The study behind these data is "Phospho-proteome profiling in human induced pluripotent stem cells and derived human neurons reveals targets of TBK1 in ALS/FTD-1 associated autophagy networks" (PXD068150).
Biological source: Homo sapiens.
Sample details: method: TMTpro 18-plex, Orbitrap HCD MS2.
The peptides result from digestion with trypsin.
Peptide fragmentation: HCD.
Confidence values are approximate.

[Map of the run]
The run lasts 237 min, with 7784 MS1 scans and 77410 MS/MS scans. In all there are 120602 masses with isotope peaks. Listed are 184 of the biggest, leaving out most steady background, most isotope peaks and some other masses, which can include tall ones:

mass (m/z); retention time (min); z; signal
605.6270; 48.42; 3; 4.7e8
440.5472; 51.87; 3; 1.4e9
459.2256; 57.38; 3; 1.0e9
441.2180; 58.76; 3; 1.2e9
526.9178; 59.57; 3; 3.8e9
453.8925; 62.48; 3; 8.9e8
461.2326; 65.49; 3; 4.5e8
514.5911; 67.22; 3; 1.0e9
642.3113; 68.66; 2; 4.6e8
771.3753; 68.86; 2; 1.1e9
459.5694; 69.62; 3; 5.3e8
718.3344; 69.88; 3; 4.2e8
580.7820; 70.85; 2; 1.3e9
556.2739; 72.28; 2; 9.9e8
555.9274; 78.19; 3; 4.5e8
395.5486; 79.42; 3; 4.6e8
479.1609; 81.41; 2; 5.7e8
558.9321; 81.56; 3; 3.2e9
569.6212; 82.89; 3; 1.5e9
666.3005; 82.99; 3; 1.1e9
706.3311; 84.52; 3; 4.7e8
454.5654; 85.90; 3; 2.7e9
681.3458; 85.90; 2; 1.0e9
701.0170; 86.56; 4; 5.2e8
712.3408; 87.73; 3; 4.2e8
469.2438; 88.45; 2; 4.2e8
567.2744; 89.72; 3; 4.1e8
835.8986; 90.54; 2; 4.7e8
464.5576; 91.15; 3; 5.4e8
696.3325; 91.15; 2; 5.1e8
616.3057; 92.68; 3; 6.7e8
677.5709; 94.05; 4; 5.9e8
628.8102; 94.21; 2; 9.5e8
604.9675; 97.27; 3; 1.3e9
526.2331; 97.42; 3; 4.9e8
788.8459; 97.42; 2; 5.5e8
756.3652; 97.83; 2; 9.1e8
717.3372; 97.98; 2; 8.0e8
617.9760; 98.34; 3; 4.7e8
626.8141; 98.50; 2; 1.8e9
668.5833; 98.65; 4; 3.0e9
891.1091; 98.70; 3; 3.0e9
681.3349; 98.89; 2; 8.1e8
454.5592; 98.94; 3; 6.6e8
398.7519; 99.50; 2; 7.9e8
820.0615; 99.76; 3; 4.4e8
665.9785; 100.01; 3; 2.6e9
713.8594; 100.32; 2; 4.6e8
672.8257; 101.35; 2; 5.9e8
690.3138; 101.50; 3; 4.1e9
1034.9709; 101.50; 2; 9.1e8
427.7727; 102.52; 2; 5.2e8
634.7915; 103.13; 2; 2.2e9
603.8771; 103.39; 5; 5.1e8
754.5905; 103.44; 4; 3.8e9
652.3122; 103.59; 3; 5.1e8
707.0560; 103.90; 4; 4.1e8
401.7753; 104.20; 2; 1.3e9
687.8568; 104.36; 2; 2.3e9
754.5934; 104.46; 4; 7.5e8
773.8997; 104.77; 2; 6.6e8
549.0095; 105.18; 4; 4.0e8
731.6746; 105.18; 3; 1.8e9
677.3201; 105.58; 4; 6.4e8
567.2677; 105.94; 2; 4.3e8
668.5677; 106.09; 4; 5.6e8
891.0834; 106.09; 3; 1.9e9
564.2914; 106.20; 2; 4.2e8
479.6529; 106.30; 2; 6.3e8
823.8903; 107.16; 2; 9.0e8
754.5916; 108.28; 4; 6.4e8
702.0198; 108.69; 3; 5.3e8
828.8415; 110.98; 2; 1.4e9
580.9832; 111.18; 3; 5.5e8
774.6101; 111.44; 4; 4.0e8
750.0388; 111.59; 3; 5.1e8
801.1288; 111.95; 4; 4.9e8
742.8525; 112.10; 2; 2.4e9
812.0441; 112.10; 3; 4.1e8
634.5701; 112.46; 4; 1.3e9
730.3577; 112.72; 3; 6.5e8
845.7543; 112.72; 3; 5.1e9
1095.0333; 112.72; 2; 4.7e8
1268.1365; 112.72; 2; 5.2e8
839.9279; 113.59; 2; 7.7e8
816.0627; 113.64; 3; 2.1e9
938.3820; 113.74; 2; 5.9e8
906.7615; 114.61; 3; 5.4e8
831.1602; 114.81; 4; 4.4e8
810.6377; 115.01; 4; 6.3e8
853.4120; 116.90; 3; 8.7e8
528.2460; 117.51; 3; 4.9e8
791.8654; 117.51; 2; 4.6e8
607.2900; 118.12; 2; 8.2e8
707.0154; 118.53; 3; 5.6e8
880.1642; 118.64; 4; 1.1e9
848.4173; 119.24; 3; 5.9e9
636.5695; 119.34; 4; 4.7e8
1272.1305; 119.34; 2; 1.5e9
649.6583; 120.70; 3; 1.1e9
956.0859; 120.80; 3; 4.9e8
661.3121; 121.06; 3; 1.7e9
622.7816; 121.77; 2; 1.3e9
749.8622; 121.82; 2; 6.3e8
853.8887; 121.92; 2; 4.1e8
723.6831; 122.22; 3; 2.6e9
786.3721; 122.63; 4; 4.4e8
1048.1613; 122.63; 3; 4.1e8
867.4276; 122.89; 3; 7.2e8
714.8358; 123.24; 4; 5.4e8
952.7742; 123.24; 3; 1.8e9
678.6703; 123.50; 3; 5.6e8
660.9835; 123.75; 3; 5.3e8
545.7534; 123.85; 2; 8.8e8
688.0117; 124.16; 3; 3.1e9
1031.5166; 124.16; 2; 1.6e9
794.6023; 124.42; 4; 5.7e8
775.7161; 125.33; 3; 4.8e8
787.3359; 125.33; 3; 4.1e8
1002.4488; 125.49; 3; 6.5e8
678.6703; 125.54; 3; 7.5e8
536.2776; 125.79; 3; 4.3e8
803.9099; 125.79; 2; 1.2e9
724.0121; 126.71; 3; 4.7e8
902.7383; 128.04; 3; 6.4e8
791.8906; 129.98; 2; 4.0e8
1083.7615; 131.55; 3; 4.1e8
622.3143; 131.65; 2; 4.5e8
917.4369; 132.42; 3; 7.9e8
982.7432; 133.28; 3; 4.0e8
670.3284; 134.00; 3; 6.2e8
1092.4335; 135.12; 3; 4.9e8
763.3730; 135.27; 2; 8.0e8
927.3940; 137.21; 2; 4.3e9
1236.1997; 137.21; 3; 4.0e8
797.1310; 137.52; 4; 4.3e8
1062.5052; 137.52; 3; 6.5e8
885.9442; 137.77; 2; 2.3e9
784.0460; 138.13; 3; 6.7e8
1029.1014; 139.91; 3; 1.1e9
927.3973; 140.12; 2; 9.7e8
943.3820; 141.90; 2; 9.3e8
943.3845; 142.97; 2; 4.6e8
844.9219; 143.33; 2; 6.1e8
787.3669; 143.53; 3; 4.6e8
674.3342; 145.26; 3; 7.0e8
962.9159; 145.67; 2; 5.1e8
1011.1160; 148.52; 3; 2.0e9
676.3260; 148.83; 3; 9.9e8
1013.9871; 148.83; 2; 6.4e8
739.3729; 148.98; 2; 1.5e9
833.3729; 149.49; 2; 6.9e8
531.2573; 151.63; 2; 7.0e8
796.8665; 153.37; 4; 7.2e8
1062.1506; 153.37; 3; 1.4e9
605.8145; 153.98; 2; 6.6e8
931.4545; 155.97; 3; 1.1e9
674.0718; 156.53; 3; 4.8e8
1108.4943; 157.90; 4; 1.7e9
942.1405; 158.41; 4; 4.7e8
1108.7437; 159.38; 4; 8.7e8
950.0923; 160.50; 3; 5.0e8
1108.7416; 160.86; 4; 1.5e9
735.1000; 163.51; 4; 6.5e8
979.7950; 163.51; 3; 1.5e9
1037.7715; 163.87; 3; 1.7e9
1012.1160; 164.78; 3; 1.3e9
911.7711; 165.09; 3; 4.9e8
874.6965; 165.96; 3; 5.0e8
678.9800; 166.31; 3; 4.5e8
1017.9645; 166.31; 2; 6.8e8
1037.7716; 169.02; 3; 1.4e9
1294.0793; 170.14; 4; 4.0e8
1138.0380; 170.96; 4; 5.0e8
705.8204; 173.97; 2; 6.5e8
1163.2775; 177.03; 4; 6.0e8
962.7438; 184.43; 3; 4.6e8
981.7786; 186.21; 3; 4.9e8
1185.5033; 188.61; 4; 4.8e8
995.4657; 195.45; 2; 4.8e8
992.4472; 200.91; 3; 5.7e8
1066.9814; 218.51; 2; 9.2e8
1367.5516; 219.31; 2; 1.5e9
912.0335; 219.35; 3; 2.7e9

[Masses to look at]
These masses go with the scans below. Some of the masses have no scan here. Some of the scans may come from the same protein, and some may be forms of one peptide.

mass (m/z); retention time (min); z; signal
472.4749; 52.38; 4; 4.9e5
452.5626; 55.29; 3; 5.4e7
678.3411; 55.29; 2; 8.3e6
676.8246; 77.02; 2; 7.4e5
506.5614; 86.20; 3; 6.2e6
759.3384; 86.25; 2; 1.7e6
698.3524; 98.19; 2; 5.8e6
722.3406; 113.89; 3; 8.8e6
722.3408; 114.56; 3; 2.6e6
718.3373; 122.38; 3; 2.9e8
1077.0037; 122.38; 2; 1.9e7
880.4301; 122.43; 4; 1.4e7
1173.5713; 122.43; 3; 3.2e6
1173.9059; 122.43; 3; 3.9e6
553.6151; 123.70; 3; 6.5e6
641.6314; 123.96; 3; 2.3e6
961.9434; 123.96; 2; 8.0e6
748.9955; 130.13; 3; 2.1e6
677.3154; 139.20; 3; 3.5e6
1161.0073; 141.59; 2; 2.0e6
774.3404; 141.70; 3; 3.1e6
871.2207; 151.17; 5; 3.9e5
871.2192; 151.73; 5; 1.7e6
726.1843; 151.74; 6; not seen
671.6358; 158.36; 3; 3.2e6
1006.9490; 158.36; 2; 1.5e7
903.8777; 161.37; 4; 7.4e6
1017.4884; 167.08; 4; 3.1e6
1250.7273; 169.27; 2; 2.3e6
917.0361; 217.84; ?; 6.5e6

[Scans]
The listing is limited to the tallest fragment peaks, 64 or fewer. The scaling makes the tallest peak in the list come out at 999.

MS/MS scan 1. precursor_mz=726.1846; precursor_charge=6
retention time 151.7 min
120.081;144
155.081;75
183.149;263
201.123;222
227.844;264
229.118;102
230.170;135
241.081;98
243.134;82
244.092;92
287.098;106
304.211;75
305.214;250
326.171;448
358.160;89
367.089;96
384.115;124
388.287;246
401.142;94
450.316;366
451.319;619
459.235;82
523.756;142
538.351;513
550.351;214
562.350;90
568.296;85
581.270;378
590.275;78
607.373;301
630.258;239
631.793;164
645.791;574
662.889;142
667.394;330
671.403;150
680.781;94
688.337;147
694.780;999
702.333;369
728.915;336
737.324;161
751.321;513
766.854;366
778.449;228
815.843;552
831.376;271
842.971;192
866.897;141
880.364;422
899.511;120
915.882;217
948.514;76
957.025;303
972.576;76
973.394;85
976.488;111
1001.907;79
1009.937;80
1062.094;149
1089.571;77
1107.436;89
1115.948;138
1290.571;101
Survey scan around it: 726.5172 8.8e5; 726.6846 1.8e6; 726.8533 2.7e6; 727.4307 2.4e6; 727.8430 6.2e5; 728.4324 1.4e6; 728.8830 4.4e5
Call: [+304.2071]-EREES[+79.9663]EDELEEANGNNPIDIEVDQNK[+304.2071]ESK[+304.2071] - almost certain
Ions assigned: 451.319: y1, 538.351: y2, 667.394: y3, 550.351: y4^2, 607.373: y5^2, 671.403: y6^2, 728.915: y7^2, 778.449: y8^2, 842.971: y9^2, 899.511: y10^2, 957.025: y11^2, 1062.094: y13^2, 630.258: b7^2, 694.780: b8^2, 751.321: b9^2, 815.843: b10^2, 880.364: b11^2, 915.882: b12^2, 662.889: y6-NH3^2, 948.514: y11-NH3^2, 459.235: b5-H3PO4^2, 523.756: b6-H3PO4^2, 581.270: b7-H3PO4^2, 1290.571: b8-H3PO4, 645.791: b8-H3PO4^2, 702.333: b9-H3PO4^2, 766.854: b10-H3PO4^2, 831.376: b11-H3PO4^2, 866.897: b12-H3PO4^2, 201.123: ID-CO internal, 229.118: ID internal, 243.134: EL internal, 244.092: DQ internal, 326.171: PID internal, 358.160: DEL internal, 562.350: K[+304.2071]E internal, 568.296: PIDIE internal, 305.214: tag ion

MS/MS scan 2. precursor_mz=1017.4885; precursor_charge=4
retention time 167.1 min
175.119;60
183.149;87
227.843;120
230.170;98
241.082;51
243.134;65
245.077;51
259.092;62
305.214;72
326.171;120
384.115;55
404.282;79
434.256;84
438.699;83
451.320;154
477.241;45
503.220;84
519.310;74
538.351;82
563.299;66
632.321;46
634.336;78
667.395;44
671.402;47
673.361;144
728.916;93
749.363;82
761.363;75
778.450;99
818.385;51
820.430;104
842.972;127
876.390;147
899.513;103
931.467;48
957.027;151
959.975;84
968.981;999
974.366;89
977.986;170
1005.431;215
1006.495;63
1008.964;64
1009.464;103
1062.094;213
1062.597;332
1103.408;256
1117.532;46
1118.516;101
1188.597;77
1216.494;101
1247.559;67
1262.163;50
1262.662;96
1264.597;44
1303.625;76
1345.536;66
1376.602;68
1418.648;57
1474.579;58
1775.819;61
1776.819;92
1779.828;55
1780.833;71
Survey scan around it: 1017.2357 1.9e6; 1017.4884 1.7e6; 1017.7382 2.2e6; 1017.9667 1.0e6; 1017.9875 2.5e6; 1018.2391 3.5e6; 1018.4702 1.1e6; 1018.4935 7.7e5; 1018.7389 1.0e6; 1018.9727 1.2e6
Compared with scan 1, the neutral mass is about 285.14 Da lighter. Shared peaks include scan 1's y3, y6^2, y7^2, y8^2, y9^2, y10^2, y11^2 and y13^2.
Call: [+304.2071]-EES[+79.9663]EDELEEANGNNPIDIEVDQNK[+304.2071]ESK[+304.2071] - almost certain
Ions assigned: 451.320: y1, 538.351: y2, 667.395: y3, 671.402: y6^2, 728.916: y7^2, 778.450: y8^2, 842.972: y9^2, 899.513: y10^2, 957.027: y11^2, 1062.094: y13^2, 434.256: b1, 563.299: b2, 974.366: b5, 1103.408: b6, 1216.494: b7, 1345.536: b8, 1474.579: b9, 632.321: b3-H3PO4, 761.363: b4-H3PO4, 876.390: b5-H3PO4, 1005.431: b6-H3PO4, 1118.516: b7-H3PO4, 1247.559: b8-H3PO4, 1376.602: b9-H3PO4, 326.171: PID internal, 305.214: tag ion, 1062.597: y13^2 isotope

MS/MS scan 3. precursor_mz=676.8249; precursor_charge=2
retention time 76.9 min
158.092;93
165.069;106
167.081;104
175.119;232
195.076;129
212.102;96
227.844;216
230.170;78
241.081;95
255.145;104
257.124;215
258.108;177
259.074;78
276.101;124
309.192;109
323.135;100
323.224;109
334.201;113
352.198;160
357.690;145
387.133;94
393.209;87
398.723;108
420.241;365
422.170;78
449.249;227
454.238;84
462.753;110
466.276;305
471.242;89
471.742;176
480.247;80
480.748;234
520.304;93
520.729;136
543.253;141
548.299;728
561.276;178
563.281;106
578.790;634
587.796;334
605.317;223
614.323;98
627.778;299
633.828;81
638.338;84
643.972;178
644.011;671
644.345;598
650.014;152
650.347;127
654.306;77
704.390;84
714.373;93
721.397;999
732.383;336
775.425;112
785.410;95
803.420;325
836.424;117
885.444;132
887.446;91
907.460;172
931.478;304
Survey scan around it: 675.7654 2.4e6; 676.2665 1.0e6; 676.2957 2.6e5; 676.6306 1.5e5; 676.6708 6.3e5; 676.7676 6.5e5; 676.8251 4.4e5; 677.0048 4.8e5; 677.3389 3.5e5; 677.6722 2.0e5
Call: [+304.2071]-DQPSAQM[+15.9949]QQ - almost certain
Ions assigned: 422.170: y3, 420.241: b1, 548.299: b2, 732.383: b4, 803.420: b5, 931.478: b6, 257.124: y2-H2O, 258.108: y2-NH3, 714.373: b4-H2O, 785.410: b5-H2O, 520.304: a2, 704.390: a4, 775.425: a5

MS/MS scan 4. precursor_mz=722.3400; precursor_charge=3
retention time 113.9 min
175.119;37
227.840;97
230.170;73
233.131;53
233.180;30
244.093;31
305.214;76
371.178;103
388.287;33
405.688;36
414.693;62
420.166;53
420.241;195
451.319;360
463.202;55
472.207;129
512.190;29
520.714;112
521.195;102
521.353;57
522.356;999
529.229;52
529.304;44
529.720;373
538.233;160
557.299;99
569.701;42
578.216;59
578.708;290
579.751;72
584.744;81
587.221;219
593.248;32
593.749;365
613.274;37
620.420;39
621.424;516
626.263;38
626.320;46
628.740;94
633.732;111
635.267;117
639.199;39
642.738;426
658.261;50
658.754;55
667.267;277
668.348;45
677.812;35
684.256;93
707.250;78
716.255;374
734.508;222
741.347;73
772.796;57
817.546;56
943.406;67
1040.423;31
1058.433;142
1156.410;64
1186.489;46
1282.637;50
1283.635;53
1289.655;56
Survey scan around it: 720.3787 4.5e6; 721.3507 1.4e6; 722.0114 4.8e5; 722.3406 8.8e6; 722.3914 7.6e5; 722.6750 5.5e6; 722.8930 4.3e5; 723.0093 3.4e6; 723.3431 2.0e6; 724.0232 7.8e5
Call: [+304.2071]-DHS[+79.9663]DSDDQM[+15.9949]LVAK[+304.2071] - almost certain
Ions assigned: 451.319: y1, 522.356: y2, 621.424: y3, 734.508: y4, 420.241: b1, 557.299: b2, 420.166: b4^2, 521.195: b6^2, 1156.410: b7, 578.708: b7^2, 642.738: b8^2, 716.255: b9^2, 772.796: b10^2, 817.546: y5-CH4SO, 626.320: b3-H3PO4, 741.347: b4-H3PO4, 371.178: b4-H3PO4^2, 414.693: b5-H3PO4^2, 943.406: b6-H3PO4, 472.207: b6-H3PO4^2, 512.190: b6-H2O^2, 1058.433: b7-H3PO4, 529.720: b7-H3PO4^2, 569.701: b7-H2O^2, 1186.489: b8-H3PO4, 593.749: b8-H3PO4^2, 633.732: b8-H2O^2, 667.267: b9-H3PO4^2, 707.250: b9-H2O^2, 529.304: a2, 244.093: DQ internal, 305.214: tag ion

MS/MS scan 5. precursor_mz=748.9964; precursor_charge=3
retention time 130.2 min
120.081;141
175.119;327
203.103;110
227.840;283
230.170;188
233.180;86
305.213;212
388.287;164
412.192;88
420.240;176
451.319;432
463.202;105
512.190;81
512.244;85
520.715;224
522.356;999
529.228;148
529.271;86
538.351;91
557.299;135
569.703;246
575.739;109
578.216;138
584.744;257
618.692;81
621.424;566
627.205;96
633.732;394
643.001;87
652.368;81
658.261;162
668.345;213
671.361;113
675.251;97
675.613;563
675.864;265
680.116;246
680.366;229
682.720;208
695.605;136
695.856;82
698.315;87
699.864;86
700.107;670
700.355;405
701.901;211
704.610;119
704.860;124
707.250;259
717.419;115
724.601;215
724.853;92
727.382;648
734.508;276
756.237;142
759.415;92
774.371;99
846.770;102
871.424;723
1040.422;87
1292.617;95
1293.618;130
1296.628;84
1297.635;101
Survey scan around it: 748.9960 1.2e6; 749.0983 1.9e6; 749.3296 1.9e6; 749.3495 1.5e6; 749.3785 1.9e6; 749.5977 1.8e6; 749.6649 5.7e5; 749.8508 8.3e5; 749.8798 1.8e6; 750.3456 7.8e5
Relative to scan 4, this peptide measures about 79.97 Da heavier. The peaks in common include that scan's b1, b2, y1, y2, y3 and y4. Shifted by that mass, divided by the ion's charge: scan 4's b7^2 to 618.692, b8^2 to 682.720, b9^2 to 756.237.
Call: [+304.2071]-DHS[+79.9663]DS[+79.9663]DDQM[+15.9949]LVAK[+304.2071] - almost certain
Ions assigned: 451.319: y1, 522.356: y2, 621.424: y3, 734.508: y4, 420.240: b1, 557.299: b2, 618.692: b7^2, 682.720: b8^2, 756.237: b9^2, 512.190: b6-H3PO4^2, 569.703: b7-H3PO4^2, 633.732: b8-H3PO4^2, 707.250: b9-H3PO4^2, 305.213: tag ion

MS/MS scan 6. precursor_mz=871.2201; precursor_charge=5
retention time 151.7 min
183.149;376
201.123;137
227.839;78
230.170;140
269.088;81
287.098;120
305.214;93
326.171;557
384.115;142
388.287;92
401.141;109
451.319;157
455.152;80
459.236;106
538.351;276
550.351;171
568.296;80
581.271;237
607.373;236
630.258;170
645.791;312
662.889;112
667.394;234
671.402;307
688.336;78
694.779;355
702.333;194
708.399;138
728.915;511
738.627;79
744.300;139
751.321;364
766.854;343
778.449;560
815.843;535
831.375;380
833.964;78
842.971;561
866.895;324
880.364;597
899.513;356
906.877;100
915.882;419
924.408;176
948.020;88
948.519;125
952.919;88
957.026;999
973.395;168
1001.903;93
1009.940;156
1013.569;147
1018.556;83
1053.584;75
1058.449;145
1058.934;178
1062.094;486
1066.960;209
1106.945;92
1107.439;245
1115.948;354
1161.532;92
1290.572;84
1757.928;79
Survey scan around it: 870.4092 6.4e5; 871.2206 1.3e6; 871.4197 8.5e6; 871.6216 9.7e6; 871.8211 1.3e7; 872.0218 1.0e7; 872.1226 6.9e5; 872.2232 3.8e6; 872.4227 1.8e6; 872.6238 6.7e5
Same neutral mass as scan 1, in a different charge state and at about the same time. Recurring here: that scan's y5^2, y6^2, y7^2, y8^2, y9^2, y10^2, y11^2 and y13^2.
Call: [+304.2071]-EREES[+79.9663]EDELEEANGNNPIDIEVDQNK[+304.2071]ESK[+304.2071] - almost certain
Ions assigned: 451.319: y1, 538.351: y2, 667.394: y3, 550.351: y4^2, 607.373: y5^2, 671.402: y6^2, 728.915: y7^2, 778.449: y8^2, 842.971: y9^2, 899.513: y10^2, 957.026: y11^2, 1013.569: y12^2, 1062.094: y13^2, 708.399: y13^3, 630.258: b7^2, 694.779: b8^2, 751.321: b9^2, 815.843: b10^2, 880.364: b11^2, 915.882: b12^2, 662.889: y6-NH3^2, 833.964: y9-H2O^2, 948.020: y11-H2O^2, 948.519: y11-NH3^2, 1053.584: y13-NH3^2, 459.236: b5-H3PO4^2, 1161.532: b7-H3PO4, 581.271: b7-H3PO4^2, 1290.572: b8-H3PO4, 645.791: b8-H3PO4^2, 702.333: b9-H3PO4^2, 766.854: b10-H3PO4^2, 831.375: b11-H3PO4^2, 866.895: b12-H3PO4^2, 906.877: b12-H2O^2, 1106.945: b16-NH3^2, 326.171: PID internal, 568.296: PIDIE internal, 305.214: tag ion

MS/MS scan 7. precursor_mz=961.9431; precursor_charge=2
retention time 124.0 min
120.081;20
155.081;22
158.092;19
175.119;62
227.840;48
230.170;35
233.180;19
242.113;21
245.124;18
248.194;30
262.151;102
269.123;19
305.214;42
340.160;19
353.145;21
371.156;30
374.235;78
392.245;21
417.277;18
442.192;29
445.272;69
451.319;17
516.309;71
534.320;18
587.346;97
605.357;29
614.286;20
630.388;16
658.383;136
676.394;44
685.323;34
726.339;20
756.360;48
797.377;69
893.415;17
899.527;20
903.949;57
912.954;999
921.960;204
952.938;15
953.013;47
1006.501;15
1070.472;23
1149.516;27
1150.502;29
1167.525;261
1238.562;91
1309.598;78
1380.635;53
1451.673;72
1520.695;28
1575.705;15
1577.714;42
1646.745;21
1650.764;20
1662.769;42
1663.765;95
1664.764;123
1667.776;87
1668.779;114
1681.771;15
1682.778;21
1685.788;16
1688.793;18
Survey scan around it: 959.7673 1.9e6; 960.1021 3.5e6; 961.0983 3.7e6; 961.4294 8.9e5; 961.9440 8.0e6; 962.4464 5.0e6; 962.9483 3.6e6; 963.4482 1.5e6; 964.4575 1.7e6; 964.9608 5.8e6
Call: [+304.2071]-S[+79.9663]AAAAPGSEASFTESR - almost certain
Ions assigned: 175.119: y1, 262.151: y2, 726.339: y6, 797.377: y7, 1070.472: y10, 1167.525: y11, 1238.562: y12, 1309.598: y13, 1380.635: y14, 1451.673: y15, 614.286: b3, 685.323: b4, 756.360: b5, 158.092: y1-NH3, 245.124: y2-NH3, 1149.516: y11-H2O, 1150.502: y11-NH3, 445.272: b2-H3PO4, 516.309: b3-H3PO4, 587.346: b4-H3PO4, 658.383: b5-H3PO4, 912.954: prec-H3PO4^2, 952.938: prec-H2O^2, 155.081: PG internal, 242.113: PGS internal, 371.156: PGSE internal, 442.192: PGSEA internal, 120.081: imm(F), 305.214: tag ion

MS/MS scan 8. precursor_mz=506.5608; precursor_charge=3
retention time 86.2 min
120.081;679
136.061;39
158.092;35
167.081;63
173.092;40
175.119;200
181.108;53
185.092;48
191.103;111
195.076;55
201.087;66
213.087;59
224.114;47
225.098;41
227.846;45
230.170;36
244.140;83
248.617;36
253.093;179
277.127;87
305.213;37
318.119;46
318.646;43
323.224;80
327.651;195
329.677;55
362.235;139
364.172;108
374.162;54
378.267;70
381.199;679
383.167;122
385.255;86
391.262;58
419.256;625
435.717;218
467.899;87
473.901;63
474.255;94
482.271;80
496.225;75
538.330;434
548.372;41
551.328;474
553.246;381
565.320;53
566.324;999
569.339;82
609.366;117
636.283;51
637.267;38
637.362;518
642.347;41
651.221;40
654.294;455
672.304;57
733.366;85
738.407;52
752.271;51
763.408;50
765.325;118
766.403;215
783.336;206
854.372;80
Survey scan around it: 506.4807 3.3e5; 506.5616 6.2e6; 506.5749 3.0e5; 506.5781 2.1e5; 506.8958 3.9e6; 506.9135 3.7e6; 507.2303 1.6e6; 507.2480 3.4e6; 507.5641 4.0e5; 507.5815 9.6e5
Call: [+304.2071]-GGFAETGDHS[+79.9663]R - almost certain
Ions assigned: 175.119: y1, 651.221: y5, 752.271: y6, 318.119: y8^3, 362.235: b1, 419.256: b2, 566.324: b3, 637.362: b4, 766.403: b5, 158.092: y1-NH3, 244.140: y2-H3PO4, 381.199: y3-H3PO4, 191.103: y3-H3PO4^2, 496.225: y4-H3PO4, 248.617: y4-H3PO4^2, 553.246: y5-H3PO4, 277.127: y5-H3PO4^2, 654.294: y6-H3PO4, 327.651: y6-H3PO4^2, 783.336: y7-H3PO4, 854.372: y8-H3PO4, 391.262: a2, 538.330: a3, 609.366: a4, 738.407: a5, 473.901: prec-H3PO4^3, 173.092: AE-CO internal, 201.087: AE internal, 225.098: DH-CO internal, 253.093: DH internal, 120.081: imm(F), 305.213: tag ion

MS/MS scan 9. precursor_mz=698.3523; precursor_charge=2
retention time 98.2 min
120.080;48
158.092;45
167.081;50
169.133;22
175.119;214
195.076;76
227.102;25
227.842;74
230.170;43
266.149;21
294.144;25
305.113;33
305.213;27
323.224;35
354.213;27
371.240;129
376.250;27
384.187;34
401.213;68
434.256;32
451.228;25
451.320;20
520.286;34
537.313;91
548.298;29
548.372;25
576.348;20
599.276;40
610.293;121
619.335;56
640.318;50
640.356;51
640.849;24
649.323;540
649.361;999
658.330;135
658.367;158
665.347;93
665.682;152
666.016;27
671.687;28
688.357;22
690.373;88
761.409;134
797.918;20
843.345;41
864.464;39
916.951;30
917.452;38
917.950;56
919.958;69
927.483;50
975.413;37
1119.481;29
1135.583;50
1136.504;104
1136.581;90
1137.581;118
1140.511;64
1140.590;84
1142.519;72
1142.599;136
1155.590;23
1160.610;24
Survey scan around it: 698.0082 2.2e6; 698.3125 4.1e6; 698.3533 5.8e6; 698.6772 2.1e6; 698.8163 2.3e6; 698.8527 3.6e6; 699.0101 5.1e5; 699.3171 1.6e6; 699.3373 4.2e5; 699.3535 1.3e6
Call: [+304.2071]-ENAAAPS[+79.9663]PVR - almost certain
Ions assigned: 175.119: y1, 371.240: y3, 434.256: b1, 548.298: b2, 619.335: b3, 690.373: b4, 761.409: b5, 158.092: y1-NH3, 354.213: y3-NH3, 537.313: y5-H3PO4, 864.464: y9-H3PO4, 927.483: b7-H3PO4, 649.361: prec-H3PO4^2, 305.213: tag ion

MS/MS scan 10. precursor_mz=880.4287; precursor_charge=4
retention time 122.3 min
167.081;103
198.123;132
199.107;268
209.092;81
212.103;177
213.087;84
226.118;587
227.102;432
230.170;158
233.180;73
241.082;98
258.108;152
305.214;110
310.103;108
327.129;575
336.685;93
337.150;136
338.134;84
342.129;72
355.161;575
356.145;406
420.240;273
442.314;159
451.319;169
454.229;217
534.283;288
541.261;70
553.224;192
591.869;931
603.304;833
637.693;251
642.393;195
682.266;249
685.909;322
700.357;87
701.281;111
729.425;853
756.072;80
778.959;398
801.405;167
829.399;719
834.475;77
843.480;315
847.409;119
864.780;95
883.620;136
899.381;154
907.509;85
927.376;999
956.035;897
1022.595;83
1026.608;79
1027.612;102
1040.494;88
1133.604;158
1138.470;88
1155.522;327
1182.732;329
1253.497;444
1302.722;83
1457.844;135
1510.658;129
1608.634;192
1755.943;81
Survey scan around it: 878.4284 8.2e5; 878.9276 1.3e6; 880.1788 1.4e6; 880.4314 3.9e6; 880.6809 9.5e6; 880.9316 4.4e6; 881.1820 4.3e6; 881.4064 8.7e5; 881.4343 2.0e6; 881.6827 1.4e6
Call: [+304.2071]-DNS[+79.9663]PEPNDPEEPQEVSSTPSDK[+304.2071]K[+304.2071] - almost certain
Ions assigned: 451.319: y1, 883.620: y2, 442.314: y2^2, 1182.732: y5, 591.869: y5^2, 642.393: y6^2, 685.909: y7^2, 1457.844: y8, 729.425: y8^2, 778.959: y9^2, 843.480: y10^2, 907.509: y11^2, 956.035: y12^2, 637.693: y12^3, 1133.604: y15^2, 756.072: y15^3, 864.780: y18^3, 420.240: b1, 534.283: b2, 701.281: b3, 927.376: b5, 1138.470: b7, 1253.497: b8, 1608.634: b11, 834.475: y10-H2O^2, 603.304: b3-H3PO4, 700.357: b4-H3PO4, 829.399: b5-H3PO4, 1040.494: b7-H3PO4, 1155.522: b8-H3PO4, 1510.658: b11-H3PO4, 899.381: a5, 198.123: PQ-CO internal, 199.107: TP internal, 209.092: PE-H2O internal, 212.103: PN internal, 213.087: DP internal, 226.118: PQ internal, 227.102: PE internal, 258.108: QE internal, 327.129: PND internal, 337.150: EPQ-H2O internal, 338.134: PEE-H2O internal, 342.129: DPE internal, 355.161: EPQ internal, 356.145: PEE internal, 454.229: PQEV internal, 541.261: PQEVS internal, 553.224: PEPND internal, 682.266: PNDPEE internal, 305.214: tag ion

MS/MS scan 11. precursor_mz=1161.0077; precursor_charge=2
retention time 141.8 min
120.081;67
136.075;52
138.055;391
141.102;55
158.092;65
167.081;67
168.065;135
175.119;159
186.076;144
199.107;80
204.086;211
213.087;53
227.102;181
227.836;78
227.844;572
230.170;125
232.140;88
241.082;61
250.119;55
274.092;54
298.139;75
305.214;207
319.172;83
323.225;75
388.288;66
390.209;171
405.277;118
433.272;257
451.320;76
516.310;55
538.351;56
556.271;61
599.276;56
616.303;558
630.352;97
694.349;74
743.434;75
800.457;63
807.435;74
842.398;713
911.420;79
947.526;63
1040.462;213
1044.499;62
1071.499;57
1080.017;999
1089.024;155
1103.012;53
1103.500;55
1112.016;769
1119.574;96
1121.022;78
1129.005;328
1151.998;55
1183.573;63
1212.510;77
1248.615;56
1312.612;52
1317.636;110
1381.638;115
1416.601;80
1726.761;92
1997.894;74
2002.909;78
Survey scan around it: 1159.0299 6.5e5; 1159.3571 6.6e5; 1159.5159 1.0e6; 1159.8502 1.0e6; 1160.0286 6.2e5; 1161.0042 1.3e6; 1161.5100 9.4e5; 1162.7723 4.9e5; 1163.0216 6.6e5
Call: [+304.2071]-QM[+15.9949]NLGFGDES[+79.9663]PEPEASGR - almost certain
Ions assigned: 175.119: y1, 232.140: y2, 319.172: y3, 390.209: y4, 616.303: y6, 842.398: y8, 433.272: b1, 694.349: b3, 807.435: b4, 1183.573: b8, 1312.612: b9, 158.092: y1-NH3, 599.276: y6-NH3, 911.420: y9-H3PO4, 1040.462: y10-H3PO4, 1212.510: y12-H3PO4, 1416.601: y14-H3PO4, 516.310: b2-CH4SO, 630.352: b3-CH4SO, 743.434: b4-CH4SO, 800.457: b5-CH4SO, 947.526: b6-CH4SO, 1119.574: b8-CH4SO, 1248.615: b9-CH4SO, 1381.638: b10-H3PO4, 405.277: a1, 1112.016: prec-H3PO4^2, 1129.005: prec-CH4SO^2, 1151.998: prec-H2O^2, 199.107: PE-CO internal, 227.102: PE internal, 298.139: PEA internal, 120.081: imm(F), 305.214: tag ion

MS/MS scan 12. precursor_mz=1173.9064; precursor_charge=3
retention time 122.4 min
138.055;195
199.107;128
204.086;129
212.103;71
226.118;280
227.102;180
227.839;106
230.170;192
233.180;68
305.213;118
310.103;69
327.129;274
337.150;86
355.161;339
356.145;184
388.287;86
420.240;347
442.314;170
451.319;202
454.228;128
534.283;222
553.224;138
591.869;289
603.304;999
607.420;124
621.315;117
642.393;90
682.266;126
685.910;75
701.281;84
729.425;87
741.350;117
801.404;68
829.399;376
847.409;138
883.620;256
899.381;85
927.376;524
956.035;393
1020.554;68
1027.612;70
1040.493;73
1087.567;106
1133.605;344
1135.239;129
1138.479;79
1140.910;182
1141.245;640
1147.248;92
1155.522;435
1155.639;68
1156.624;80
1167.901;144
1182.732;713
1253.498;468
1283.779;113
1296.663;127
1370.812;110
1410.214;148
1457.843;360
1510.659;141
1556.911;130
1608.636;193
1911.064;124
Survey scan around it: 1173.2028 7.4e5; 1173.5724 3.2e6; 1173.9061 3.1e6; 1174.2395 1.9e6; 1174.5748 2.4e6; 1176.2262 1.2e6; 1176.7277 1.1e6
Call: [+304.2071]-DNS[+79.9663]PEPNDPEEPQEVSSTPSDK[+304.2071]K[+304.2071] selected as M+1 - almost certain
Ions assigned: 451.319: y1, 883.620: y2, 442.314: y2^2, 1182.732: y5, 591.869: y5^2, 1283.779: y6, 642.393: y6^2, 1370.812: y7, 685.910: y7^2, 1457.843: y8, 729.425: y8^2, 1556.911: y9, 1911.064: y12, 956.035: y12^2, 1020.554: y13^2, 1133.605: y15^2, 1296.663: y18^2, 420.240: b1, 534.283: b2, 701.281: b3, 927.376: b5, 1138.479: b7, 1253.498: b8, 1608.636: b11, 603.304: b3-H3PO4, 829.399: b5-H3PO4, 1040.493: b7-H3PO4, 1155.522: b8-H3PO4, 1510.659: b11-H3PO4, 899.381: a5, 1140.910: prec-H3PO4^3, 1167.901: prec-NH3^3, 199.107: TP internal, 212.103: PN internal, 226.118: PQ internal, 227.102: PE internal, 327.129: PND internal, 337.150: EPQ-H2O internal, 355.161: EPQ internal, 356.145: PEE internal, 454.228: PQEV internal, 553.224: PEPND internal, 682.266: PNDPEE internal, 305.213: tag ion, 1141.245: prec-H3PO4^3 isotope

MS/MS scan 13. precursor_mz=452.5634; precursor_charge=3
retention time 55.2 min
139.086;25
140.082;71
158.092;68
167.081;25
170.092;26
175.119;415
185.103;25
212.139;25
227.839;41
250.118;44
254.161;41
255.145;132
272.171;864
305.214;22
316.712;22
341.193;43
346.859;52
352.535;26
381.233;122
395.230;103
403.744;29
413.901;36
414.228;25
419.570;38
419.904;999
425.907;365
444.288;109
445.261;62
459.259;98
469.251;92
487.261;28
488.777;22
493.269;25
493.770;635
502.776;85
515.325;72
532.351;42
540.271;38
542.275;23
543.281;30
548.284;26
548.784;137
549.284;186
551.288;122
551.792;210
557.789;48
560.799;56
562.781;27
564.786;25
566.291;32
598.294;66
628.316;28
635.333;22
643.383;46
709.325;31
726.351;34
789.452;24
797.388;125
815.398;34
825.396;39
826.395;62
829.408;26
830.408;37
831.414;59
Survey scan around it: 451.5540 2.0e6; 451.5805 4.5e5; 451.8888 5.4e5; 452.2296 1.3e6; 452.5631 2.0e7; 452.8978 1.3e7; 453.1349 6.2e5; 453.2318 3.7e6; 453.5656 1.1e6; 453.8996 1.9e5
Call: [+304.2071]-RAQEQS[+79.9663]PR - almost certain
Ions assigned: 175.119: y1, 272.171: y2, 532.351: b2, 789.452: b4, 395.230: b4^2, 459.259: b5^2, 158.092: y1-NH3, 254.161: y2-H2O, 255.145: y2-NH3, 341.193: y3-H3PO4, 469.251: y4-H3PO4, 598.294: y5-H3PO4, 726.351: y6-H3PO4, 797.388: y7-H3PO4, 515.325: b2-NH3, 643.383: b3-NH3, 493.770: b6-H3PO4^2, 419.904: prec-H3PO4^3, 305.214: tag ion

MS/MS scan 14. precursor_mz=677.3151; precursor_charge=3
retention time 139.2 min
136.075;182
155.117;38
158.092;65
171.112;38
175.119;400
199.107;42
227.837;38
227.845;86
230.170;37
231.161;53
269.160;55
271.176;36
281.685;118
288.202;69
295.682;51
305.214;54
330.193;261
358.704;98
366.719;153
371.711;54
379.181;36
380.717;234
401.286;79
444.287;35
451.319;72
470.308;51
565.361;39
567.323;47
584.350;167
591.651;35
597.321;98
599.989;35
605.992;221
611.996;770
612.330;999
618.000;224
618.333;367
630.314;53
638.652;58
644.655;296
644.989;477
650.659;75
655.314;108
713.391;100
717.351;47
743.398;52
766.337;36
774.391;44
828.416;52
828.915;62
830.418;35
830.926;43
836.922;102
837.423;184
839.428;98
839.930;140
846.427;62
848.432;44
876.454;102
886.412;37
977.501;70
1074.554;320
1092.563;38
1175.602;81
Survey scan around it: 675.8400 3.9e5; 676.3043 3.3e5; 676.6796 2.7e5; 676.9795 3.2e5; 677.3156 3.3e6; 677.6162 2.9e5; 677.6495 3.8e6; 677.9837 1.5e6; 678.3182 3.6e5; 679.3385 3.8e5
Call: [+304.2071]-RES[+79.9663]TPTYENS[+79.9663]LLR - almost certain
Ions assigned: 175.119: y1, 288.202: y2, 401.286: y3, 231.161: b1^2, 295.682: b2^2, 379.181: b3^2, 158.092: y1-NH3, 271.176: y2-NH3, 470.308: y4-H3PO4, 584.350: y5-H3PO4, 713.391: y6-H3PO4, 876.454: y7-H3PO4, 977.501: y8-H3PO4, 1074.554: y9-H3PO4, 1175.602: y10-H3PO4, 330.193: b3-H3PO4^2, 380.717: b4-H3PO4^2, 766.337: b10-H3PO4^2, 644.655: prec-H3PO4^3, 136.075: imm(Y), 305.214: tag ion, 644.989: prec-H3PO4^3 isotope

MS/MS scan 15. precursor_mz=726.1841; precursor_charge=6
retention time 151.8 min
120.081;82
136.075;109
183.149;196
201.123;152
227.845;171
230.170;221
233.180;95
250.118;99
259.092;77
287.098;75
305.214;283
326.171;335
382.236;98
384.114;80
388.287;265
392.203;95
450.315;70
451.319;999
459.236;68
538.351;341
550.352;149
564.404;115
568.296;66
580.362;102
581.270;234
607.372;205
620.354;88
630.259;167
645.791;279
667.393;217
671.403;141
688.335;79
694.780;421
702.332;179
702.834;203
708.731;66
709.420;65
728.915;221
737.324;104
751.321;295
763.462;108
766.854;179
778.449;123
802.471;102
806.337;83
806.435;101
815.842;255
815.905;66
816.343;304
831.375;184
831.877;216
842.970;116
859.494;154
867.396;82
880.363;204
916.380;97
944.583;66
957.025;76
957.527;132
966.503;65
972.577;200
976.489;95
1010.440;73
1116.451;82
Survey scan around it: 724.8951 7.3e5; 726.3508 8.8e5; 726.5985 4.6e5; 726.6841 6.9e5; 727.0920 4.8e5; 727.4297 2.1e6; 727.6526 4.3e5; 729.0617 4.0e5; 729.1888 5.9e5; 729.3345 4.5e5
Same precursor as scan 1 and at about the same time. Shared peaks include scan 1's y3, y4^2, y5^2, y6^2, y7^2, y8^2, y9^2 and y11^2.
Call: [+304.2071]-EREES[+79.9663]EDELEEANGNNPIDIEVDQNK[+304.2071]ESK[+304.2071] - almost certain
Ions assigned: 451.319: y1, 538.351: y2, 667.393: y3, 550.352: y4^2, 607.372: y5^2, 671.403: y6^2, 728.915: y7^2, 778.449: y8^2, 842.970: y9^2, 957.025: y11^2, 630.259: b7^2, 694.780: b8^2, 751.321: b9^2, 815.842: b10^2, 880.363: b11^2, 459.236: b5-H3PO4^2, 581.270: b7-H3PO4^2, 645.791: b8-H3PO4^2, 702.332: b9-H3PO4^2, 766.854: b10-H3PO4^2, 831.375: b11-H3PO4^2, 259.092: EE internal, 326.171: PID internal, 568.296: PIDIE internal, 305.214: tag ion, 702.834: b9-H3PO4^2 isotope, 816.343: b10^2 isotope, 831.877: b11-H3PO4^2 isotope, 957.527: y11^2 isotope

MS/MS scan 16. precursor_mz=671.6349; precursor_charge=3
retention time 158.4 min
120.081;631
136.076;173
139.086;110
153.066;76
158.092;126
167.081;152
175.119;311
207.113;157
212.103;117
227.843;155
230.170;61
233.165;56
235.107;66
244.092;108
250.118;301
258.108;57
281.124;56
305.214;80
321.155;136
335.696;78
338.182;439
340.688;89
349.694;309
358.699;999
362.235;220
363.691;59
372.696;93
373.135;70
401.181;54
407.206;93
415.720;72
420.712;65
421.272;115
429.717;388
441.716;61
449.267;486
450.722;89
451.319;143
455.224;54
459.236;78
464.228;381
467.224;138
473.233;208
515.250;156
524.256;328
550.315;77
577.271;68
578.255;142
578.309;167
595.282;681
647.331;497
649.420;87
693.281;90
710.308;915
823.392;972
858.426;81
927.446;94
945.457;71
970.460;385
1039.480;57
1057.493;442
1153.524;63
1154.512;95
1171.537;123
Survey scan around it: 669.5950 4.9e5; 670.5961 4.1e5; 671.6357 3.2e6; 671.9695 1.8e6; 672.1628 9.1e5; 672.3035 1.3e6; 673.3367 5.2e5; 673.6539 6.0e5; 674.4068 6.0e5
Call: [+304.2071]-GSES[+79.9663]PNSFLDQEYR - almost certain
Ions assigned: 175.119: y1, 338.182: y2, 467.224: y3, 595.282: y4, 710.308: y5, 823.392: y6, 970.460: y7, 1057.493: y8, 1171.537: y9, 362.235: b1, 449.267: b2, 578.309: b3, 158.092: y1-NH3, 321.155: y2-NH3, 577.271: y4-H2O, 578.255: y4-NH3, 693.281: y5-NH3, 1039.480: y8-H2O, 1153.524: y9-H2O, 1154.512: y9-NH3, 647.331: b4-H3PO4, 858.426: b6-H3PO4, 945.457: b7-H3PO4, 421.272: a2, 550.315: a3, 207.113: SF-CO internal, 212.103: PN internal, 235.107: SF internal, 244.092: DQ internal, 258.108: QE internal, 373.135: DQE internal, 120.081: imm(F), 136.076: imm(Y), 305.214: tag ion

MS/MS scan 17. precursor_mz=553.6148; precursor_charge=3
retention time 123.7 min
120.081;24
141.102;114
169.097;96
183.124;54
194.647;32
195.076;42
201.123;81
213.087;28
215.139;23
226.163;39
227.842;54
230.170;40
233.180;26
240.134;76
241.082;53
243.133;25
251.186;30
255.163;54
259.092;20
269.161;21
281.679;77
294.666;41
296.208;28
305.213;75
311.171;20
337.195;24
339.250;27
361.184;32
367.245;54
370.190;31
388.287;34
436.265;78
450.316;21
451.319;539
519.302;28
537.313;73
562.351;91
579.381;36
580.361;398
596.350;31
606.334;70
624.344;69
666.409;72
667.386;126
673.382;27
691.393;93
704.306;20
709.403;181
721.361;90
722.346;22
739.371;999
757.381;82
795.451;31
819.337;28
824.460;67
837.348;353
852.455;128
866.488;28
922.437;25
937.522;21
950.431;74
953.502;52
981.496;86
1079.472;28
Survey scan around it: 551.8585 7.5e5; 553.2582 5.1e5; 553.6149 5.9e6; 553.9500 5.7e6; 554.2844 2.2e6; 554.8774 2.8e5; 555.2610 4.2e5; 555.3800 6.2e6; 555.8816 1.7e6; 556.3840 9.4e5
Call: [+304.2071]-AS[+79.9663]LT[+79.9663]LEEK[+304.2071] - about even
Ions assigned: 451.319: y1, 226.163: y1^2, 580.361: y2, 709.403: y3, 837.348: b4, 950.431: b5, 1079.472: b6, 562.351: y2-H2O, 281.679: y2-H2O^2, 691.393: y3-H2O, 739.371: b4-H3PO4, 819.337: b4-H2O, 852.455: b5-H3PO4, 981.496: b6-H3PO4, 922.437: a5, 215.139: LE-CO internal, 241.082: EE-H2O internal, 243.133: LE internal, 259.092: EE internal, 305.213: tag ion

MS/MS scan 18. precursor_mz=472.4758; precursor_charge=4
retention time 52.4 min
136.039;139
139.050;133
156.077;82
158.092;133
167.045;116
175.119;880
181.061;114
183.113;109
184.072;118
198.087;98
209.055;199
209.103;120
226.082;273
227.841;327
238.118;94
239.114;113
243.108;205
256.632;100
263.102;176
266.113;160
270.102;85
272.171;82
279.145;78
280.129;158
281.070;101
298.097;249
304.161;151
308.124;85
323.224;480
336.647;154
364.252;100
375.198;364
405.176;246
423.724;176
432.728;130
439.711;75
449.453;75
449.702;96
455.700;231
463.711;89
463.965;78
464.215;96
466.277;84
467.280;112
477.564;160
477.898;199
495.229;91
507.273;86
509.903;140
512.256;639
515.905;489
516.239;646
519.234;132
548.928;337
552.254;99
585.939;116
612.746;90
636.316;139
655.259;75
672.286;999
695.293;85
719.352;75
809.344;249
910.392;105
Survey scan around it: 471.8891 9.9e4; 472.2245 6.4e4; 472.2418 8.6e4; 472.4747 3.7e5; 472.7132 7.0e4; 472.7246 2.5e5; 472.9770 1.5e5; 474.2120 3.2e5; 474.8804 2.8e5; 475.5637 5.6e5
Call: [+304.2071]-NQVDSETHC[+57.0215]HAER - almost certain
Ions assigned: 175.119: y1, 304.161: y2, 375.198: y3, 512.256: y4, 256.632: y4^2, 672.286: y5, 336.647: y5^2, 809.344: y6, 405.176: y6^2, 910.392: y7, 455.700: y7^2, 158.092: y1-NH3, 495.229: y4-NH3, 655.259: y5-NH3

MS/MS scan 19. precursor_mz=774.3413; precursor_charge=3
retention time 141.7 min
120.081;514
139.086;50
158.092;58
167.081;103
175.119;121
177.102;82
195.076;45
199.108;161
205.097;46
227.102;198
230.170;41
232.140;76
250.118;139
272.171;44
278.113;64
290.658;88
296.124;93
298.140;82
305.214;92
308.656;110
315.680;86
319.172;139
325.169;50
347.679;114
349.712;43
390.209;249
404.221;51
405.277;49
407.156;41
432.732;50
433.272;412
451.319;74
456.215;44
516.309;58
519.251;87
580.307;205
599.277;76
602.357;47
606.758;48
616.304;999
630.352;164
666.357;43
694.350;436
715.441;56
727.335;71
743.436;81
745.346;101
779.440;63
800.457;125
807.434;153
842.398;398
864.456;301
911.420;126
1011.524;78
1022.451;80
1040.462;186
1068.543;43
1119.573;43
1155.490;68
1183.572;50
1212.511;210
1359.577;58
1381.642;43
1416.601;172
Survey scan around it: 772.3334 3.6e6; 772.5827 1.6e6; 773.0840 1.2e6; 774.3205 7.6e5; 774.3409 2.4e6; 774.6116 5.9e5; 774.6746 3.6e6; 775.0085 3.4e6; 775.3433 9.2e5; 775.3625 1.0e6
Same neutral mass as scan 11, in a different charge state and at about the same time. The peaks in common include that scan's b4, b8, y1, y2, y3, y4, y6 and y8.
Call: [+304.2071]-QM[+15.9949]NLGFGDES[+79.9663]PEPEASGR - almost certain
Ions assigned: 175.119: y1, 232.140: y2, 319.172: y3, 390.209: y4, 519.251: y5, 616.304: y6, 308.656: y6^2, 745.346: y7, 842.398: y8, 433.272: b1, 580.307: b2, 694.350: b3, 807.434: b4, 864.456: b5, 1011.524: b6, 1068.543: b7, 1183.572: b8, 158.092: y1-NH3, 599.277: y6-NH3, 727.335: y7-H2O, 911.420: y9-H3PO4, 456.215: y9-H3PO4^2, 1040.462: y10-H3PO4, 1155.490: y11-H3PO4, 1212.511: y12-H3PO4, 606.758: y12-H3PO4^2, 1359.577: y13-H3PO4, 1416.601: y14-H3PO4, 516.309: b2-CH4SO, 630.352: b3-CH4SO, 743.436: b4-CH4SO, 800.457: b5-CH4SO, 1119.573: b8-CH4SO, 1381.642: b10-H3PO4, 405.277: a1, 666.357: a3, 779.440: a4, 177.102: GF-CO internal, 199.108: PE-CO internal, 205.097: GF internal, 227.102: PE internal, 298.140: PEA internal, 120.081: imm(F), 305.214: tag ion

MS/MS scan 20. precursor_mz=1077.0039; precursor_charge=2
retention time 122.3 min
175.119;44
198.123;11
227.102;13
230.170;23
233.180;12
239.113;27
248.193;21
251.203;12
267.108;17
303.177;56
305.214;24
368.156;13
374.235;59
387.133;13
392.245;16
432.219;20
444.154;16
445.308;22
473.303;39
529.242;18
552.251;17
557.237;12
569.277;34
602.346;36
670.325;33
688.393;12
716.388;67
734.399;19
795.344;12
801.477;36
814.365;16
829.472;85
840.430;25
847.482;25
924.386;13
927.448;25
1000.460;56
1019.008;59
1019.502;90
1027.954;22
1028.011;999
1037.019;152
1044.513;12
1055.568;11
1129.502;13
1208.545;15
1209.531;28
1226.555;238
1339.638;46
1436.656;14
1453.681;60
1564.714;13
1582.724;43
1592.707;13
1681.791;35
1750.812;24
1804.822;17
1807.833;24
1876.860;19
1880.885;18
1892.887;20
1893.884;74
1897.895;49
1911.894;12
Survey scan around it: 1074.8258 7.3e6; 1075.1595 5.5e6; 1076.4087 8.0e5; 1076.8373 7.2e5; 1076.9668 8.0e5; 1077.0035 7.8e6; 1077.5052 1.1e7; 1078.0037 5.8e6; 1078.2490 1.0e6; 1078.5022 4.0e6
Call: [+304.2071]-S[+79.9663]VENLPEC[+57.0215]GITHEQR - almost certain
Ions assigned: 175.119: y1, 303.177: y2, 432.219: y3, 569.277: y4, 670.325: y5, 840.430: y7, 1000.460: y8, 1129.502: y9, 1226.555: y10, 1339.638: y11, 1453.681: y12, 1582.724: y13, 1681.791: y14, 814.365: b4, 927.448: b5, 552.251: y4-NH3, 1208.545: y10-H2O, 1209.531: y10-NH3, 1436.656: y12-NH3, 1564.714: y13-H2O, 473.303: b2-H3PO4, 602.346: b3-H3PO4, 716.388: b4-H3PO4, 829.472: b5-H3PO4, 1055.568: b7-H3PO4, 1028.011: prec-H3PO4^2, 227.102: PE internal, 239.113: TH internal, 267.108: HE internal, 368.156: THE internal, 387.133: PEC[+57.0215] internal, 444.154: PEC[+57.0215]G internal, 557.237: PEC[+57.0215]GI internal, 305.214: tag ion

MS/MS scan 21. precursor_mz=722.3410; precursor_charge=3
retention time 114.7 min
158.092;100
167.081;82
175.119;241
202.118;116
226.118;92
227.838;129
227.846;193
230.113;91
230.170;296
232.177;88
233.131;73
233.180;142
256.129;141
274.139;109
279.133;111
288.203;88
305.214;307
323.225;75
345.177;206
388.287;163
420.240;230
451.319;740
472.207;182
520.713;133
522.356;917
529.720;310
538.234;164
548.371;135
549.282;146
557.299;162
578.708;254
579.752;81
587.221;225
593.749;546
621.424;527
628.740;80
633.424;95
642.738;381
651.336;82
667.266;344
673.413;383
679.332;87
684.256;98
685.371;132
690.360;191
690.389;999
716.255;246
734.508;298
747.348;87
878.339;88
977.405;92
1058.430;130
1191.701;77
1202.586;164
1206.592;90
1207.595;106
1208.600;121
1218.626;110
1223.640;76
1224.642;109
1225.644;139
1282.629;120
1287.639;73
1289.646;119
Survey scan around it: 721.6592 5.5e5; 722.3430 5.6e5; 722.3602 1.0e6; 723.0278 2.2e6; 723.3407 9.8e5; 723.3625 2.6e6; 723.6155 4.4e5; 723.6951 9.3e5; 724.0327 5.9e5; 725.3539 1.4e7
The same precursor as scan 4. The peaks in common include that scan's b2, b7^2, b8^2, b9^2, y1, y2, y3 and y4.
Call: [+304.2071]-DHS[+79.9663]DSDDQM[+15.9949]LVAK[+304.2071] - about even; else [+304.2071]-DHSDS[+79.9663]DDQM[+15.9949]LVAK[+304.2071] - less likely
Localization is not certain.
Ions assigned under the best match: 451.319: y1, 522.356: y2, 621.424: y3, 734.508: y4, 420.240: b1, 557.299: b2, 578.708: b7^2, 642.738: b8^2, 716.255: b9^2, 472.207: b6-H3PO4^2, 1058.430: b7-H3PO4, 529.720: b7-H3PO4^2, 593.749: b8-H3PO4^2, 667.266: b9-H3PO4^2, 305.214: tag ion

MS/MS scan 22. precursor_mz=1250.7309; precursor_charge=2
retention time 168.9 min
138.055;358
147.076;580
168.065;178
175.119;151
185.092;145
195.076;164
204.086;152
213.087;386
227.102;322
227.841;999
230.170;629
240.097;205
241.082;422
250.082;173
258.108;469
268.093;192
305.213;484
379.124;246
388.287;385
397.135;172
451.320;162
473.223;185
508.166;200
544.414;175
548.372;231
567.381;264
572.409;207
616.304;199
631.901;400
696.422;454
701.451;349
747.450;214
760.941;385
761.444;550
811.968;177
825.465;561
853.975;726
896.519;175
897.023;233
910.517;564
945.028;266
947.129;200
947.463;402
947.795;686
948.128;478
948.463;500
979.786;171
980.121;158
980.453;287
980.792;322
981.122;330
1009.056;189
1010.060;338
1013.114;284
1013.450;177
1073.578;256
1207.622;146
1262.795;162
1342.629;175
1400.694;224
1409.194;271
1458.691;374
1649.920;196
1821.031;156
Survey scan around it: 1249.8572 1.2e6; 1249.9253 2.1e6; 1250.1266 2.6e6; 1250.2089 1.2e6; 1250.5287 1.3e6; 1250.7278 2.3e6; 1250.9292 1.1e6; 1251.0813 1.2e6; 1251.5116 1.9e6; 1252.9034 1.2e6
Call: unknown

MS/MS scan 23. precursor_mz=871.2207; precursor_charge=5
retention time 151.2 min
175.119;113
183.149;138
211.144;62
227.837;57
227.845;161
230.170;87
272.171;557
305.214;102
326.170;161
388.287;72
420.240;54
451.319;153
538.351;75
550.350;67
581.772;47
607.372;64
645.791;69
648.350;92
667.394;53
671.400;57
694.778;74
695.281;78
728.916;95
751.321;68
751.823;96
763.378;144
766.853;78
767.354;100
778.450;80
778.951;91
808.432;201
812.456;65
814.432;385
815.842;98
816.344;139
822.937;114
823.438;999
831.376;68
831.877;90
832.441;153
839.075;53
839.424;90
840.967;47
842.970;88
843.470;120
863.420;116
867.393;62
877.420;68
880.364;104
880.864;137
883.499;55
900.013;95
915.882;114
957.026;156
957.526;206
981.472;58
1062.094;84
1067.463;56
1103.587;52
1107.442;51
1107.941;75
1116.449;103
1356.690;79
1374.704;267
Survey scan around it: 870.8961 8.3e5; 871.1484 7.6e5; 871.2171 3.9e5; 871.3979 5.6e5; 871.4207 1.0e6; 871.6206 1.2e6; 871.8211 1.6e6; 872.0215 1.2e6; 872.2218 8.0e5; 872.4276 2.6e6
The same precursor as scan 6. Recurring here: scan 6's y4^2, y5^2, y6^2, y7^2, y8^2, y9^2, y11^2 and y13^2.
Call: [+304.2071]-EREES[+79.9663]EDELEEANGNNPIDIEVDQNK[+304.2071]ESK[+304.2071] - almost certain
Ions assigned: 451.319: y1, 538.351: y2, 667.394: y3, 550.350: y4^2, 607.372: y5^2, 671.400: y6^2, 728.916: y7^2, 778.450: y8^2, 842.970: y9^2, 957.026: y11^2, 1062.094: y13^2, 694.778: b8^2, 751.321: b9^2, 815.842: b10^2, 880.364: b11^2, 915.882: b12^2, 645.791: b8-H3PO4^2, 766.853: b10-H3PO4^2, 831.376: b11-H3PO4^2, 326.170: PID internal, 305.214: tag ion, 695.281: b8^2 isotope, 751.823: b9^2 isotope, 767.354: b10-H3PO4^2 isotope, 778.951: y8^2 isotope, 816.344: b10^2 isotope, 831.877: b11-H3PO4^2 isotope, 843.470: y9^2 isotope, 880.864: b11^2 isotope, 957.526: y11^2 isotope

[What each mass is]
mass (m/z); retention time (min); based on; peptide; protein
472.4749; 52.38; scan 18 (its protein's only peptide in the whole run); [+304.2071]-NQVDSETHC[+57.0215]HAER; APOBEC3C (rests on one peptide)
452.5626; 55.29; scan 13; [+304.2071]-RAQEQS[+79.9663]PR; GLYR1
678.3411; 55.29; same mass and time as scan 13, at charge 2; [+304.2071]-RAQEQS[+79.9663]PR; GLYR1
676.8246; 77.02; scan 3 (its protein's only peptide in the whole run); [+304.2071]-DQPSAQM[+15.9949]QQ; MAPK9 (or a close relative) (rests on one peptide)
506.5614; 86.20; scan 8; [+304.2071]-GGFAETGDHS[+79.9663]R; GPATCH2
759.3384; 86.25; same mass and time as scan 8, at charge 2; [+304.2071]-GGFAETGDHS[+79.9663]R; GPATCH2
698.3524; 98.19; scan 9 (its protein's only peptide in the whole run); [+304.2071]-ENAAAPS[+79.9663]PVR; PALM (rests on one peptide)
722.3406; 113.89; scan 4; [+304.2071]-DHS[+79.9663]DSDDQM[+15.9949]LVAK[+304.2071]; GPATCH2
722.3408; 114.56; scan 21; [+304.2071]-DHS[+79.9663]DSDDQM[+15.9949]LVAK[+304.2071] (site uncertain); GPATCH2
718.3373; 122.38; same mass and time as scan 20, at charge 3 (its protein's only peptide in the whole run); [+304.2071]-S[+79.9663]VENLPEC[+57.0215]GITHEQR; PI4KB (rests on one peptide)
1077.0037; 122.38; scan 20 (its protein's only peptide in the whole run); [+304.2071]-S[+79.9663]VENLPEC[+57.0215]GITHEQR; PI4KB (rests on one peptide)
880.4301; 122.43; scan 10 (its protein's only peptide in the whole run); [+304.2071]-DNS[+79.9663]PEPNDPEEPQEVSSTPSDK[+304.2071]K[+304.2071]; SP110 (rests on one peptide)
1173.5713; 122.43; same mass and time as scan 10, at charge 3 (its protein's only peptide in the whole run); [+304.2071]-DNS[+79.9663]PEPNDPEEPQEVSSTPSDK[+304.2071]K[+304.2071]; SP110 (rests on one peptide)
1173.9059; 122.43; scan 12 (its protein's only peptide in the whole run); [+304.2071]-DNS[+79.9663]PEPNDPEEPQEVSSTPSDK[+304.2071]K[+304.2071] selected as M+1; SP110 (rests on one peptide)
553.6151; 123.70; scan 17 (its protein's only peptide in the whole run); [+304.2071]-AS[+79.9663]LT[+79.9663]LEEK[+304.2071] (uncertain); SCYL2, if the peptide is right (rests on one peptide)
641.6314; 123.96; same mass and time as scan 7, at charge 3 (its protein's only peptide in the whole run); [+304.2071]-S[+79.9663]AAAAPGSEASFTESR; ZNF608 (rests on one peptide)
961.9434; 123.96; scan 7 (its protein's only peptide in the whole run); [+304.2071]-S[+79.9663]AAAAPGSEASFTESR; ZNF608 (rests on one peptide)
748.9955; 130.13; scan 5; [+304.2071]-DHS[+79.9663]DS[+79.9663]DDQM[+15.9949]LVAK[+304.2071]; GPATCH2
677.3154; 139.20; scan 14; [+304.2071]-RES[+79.9663]TPTYENS[+79.9663]LLR; CNKSR2
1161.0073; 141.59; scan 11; [+304.2071]-QM[+15.9949]NLGFGDES[+79.9663]PEPEASGR; ARHGAP23
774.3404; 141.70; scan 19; [+304.2071]-QM[+15.9949]NLGFGDES[+79.9663]PEPEASGR; ARHGAP23
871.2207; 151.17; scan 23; [+304.2071]-EREES[+79.9663]EDELEEANGNNPIDIEVDQNK[+304.2071]ESK[+304.2071]; RCOR1
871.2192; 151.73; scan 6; [+304.2071]-EREES[+79.9663]EDELEEANGNNPIDIEVDQNK[+304.2071]ESK[+304.2071]; RCOR1
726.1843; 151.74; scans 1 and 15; [+304.2071]-EREES[+79.9663]EDELEEANGNNPIDIEVDQNK[+304.2071]ESK[+304.2071]; RCOR1
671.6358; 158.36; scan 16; [+304.2071]-GSES[+79.9663]PNSFLDQEYR; CNKSR2 (or a close relative)
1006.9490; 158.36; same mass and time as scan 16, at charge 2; [+304.2071]-GSES[+79.9663]PNSFLDQEYR; CNKSR2 (or a close relative)
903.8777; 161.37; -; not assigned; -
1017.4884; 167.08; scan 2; [+304.2071]-EES[+79.9663]EDELEEANGNNPIDIEVDQNK[+304.2071]ESK[+304.2071]; RCOR1
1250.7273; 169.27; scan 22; not assigned; -
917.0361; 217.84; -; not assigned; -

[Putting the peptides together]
- Scans 1, 2, 6, 15 and 23: 2 peptides of REST corepressor 1 (RCOR1, Q9UKL0). These scans cover residues 256-284 of its 485 residues.
- Scans 4, 5, 8 and 21: 2 peptides of G patch domain-containing protein 2 (GPATCH2, Q9NW75). These scans cover residues 45-55 and 113-125 of its 528 residues.
- Scans 14 and 16: 2 peptides of Isoform 4 of Connector enhancer of kinase suppressor of ras 2 (CNKSR2, Q8WXI2-5). These scans cover residues 387-400 and 428-440 of its 1004 residues. 1 of the peptides could also come from a close relative.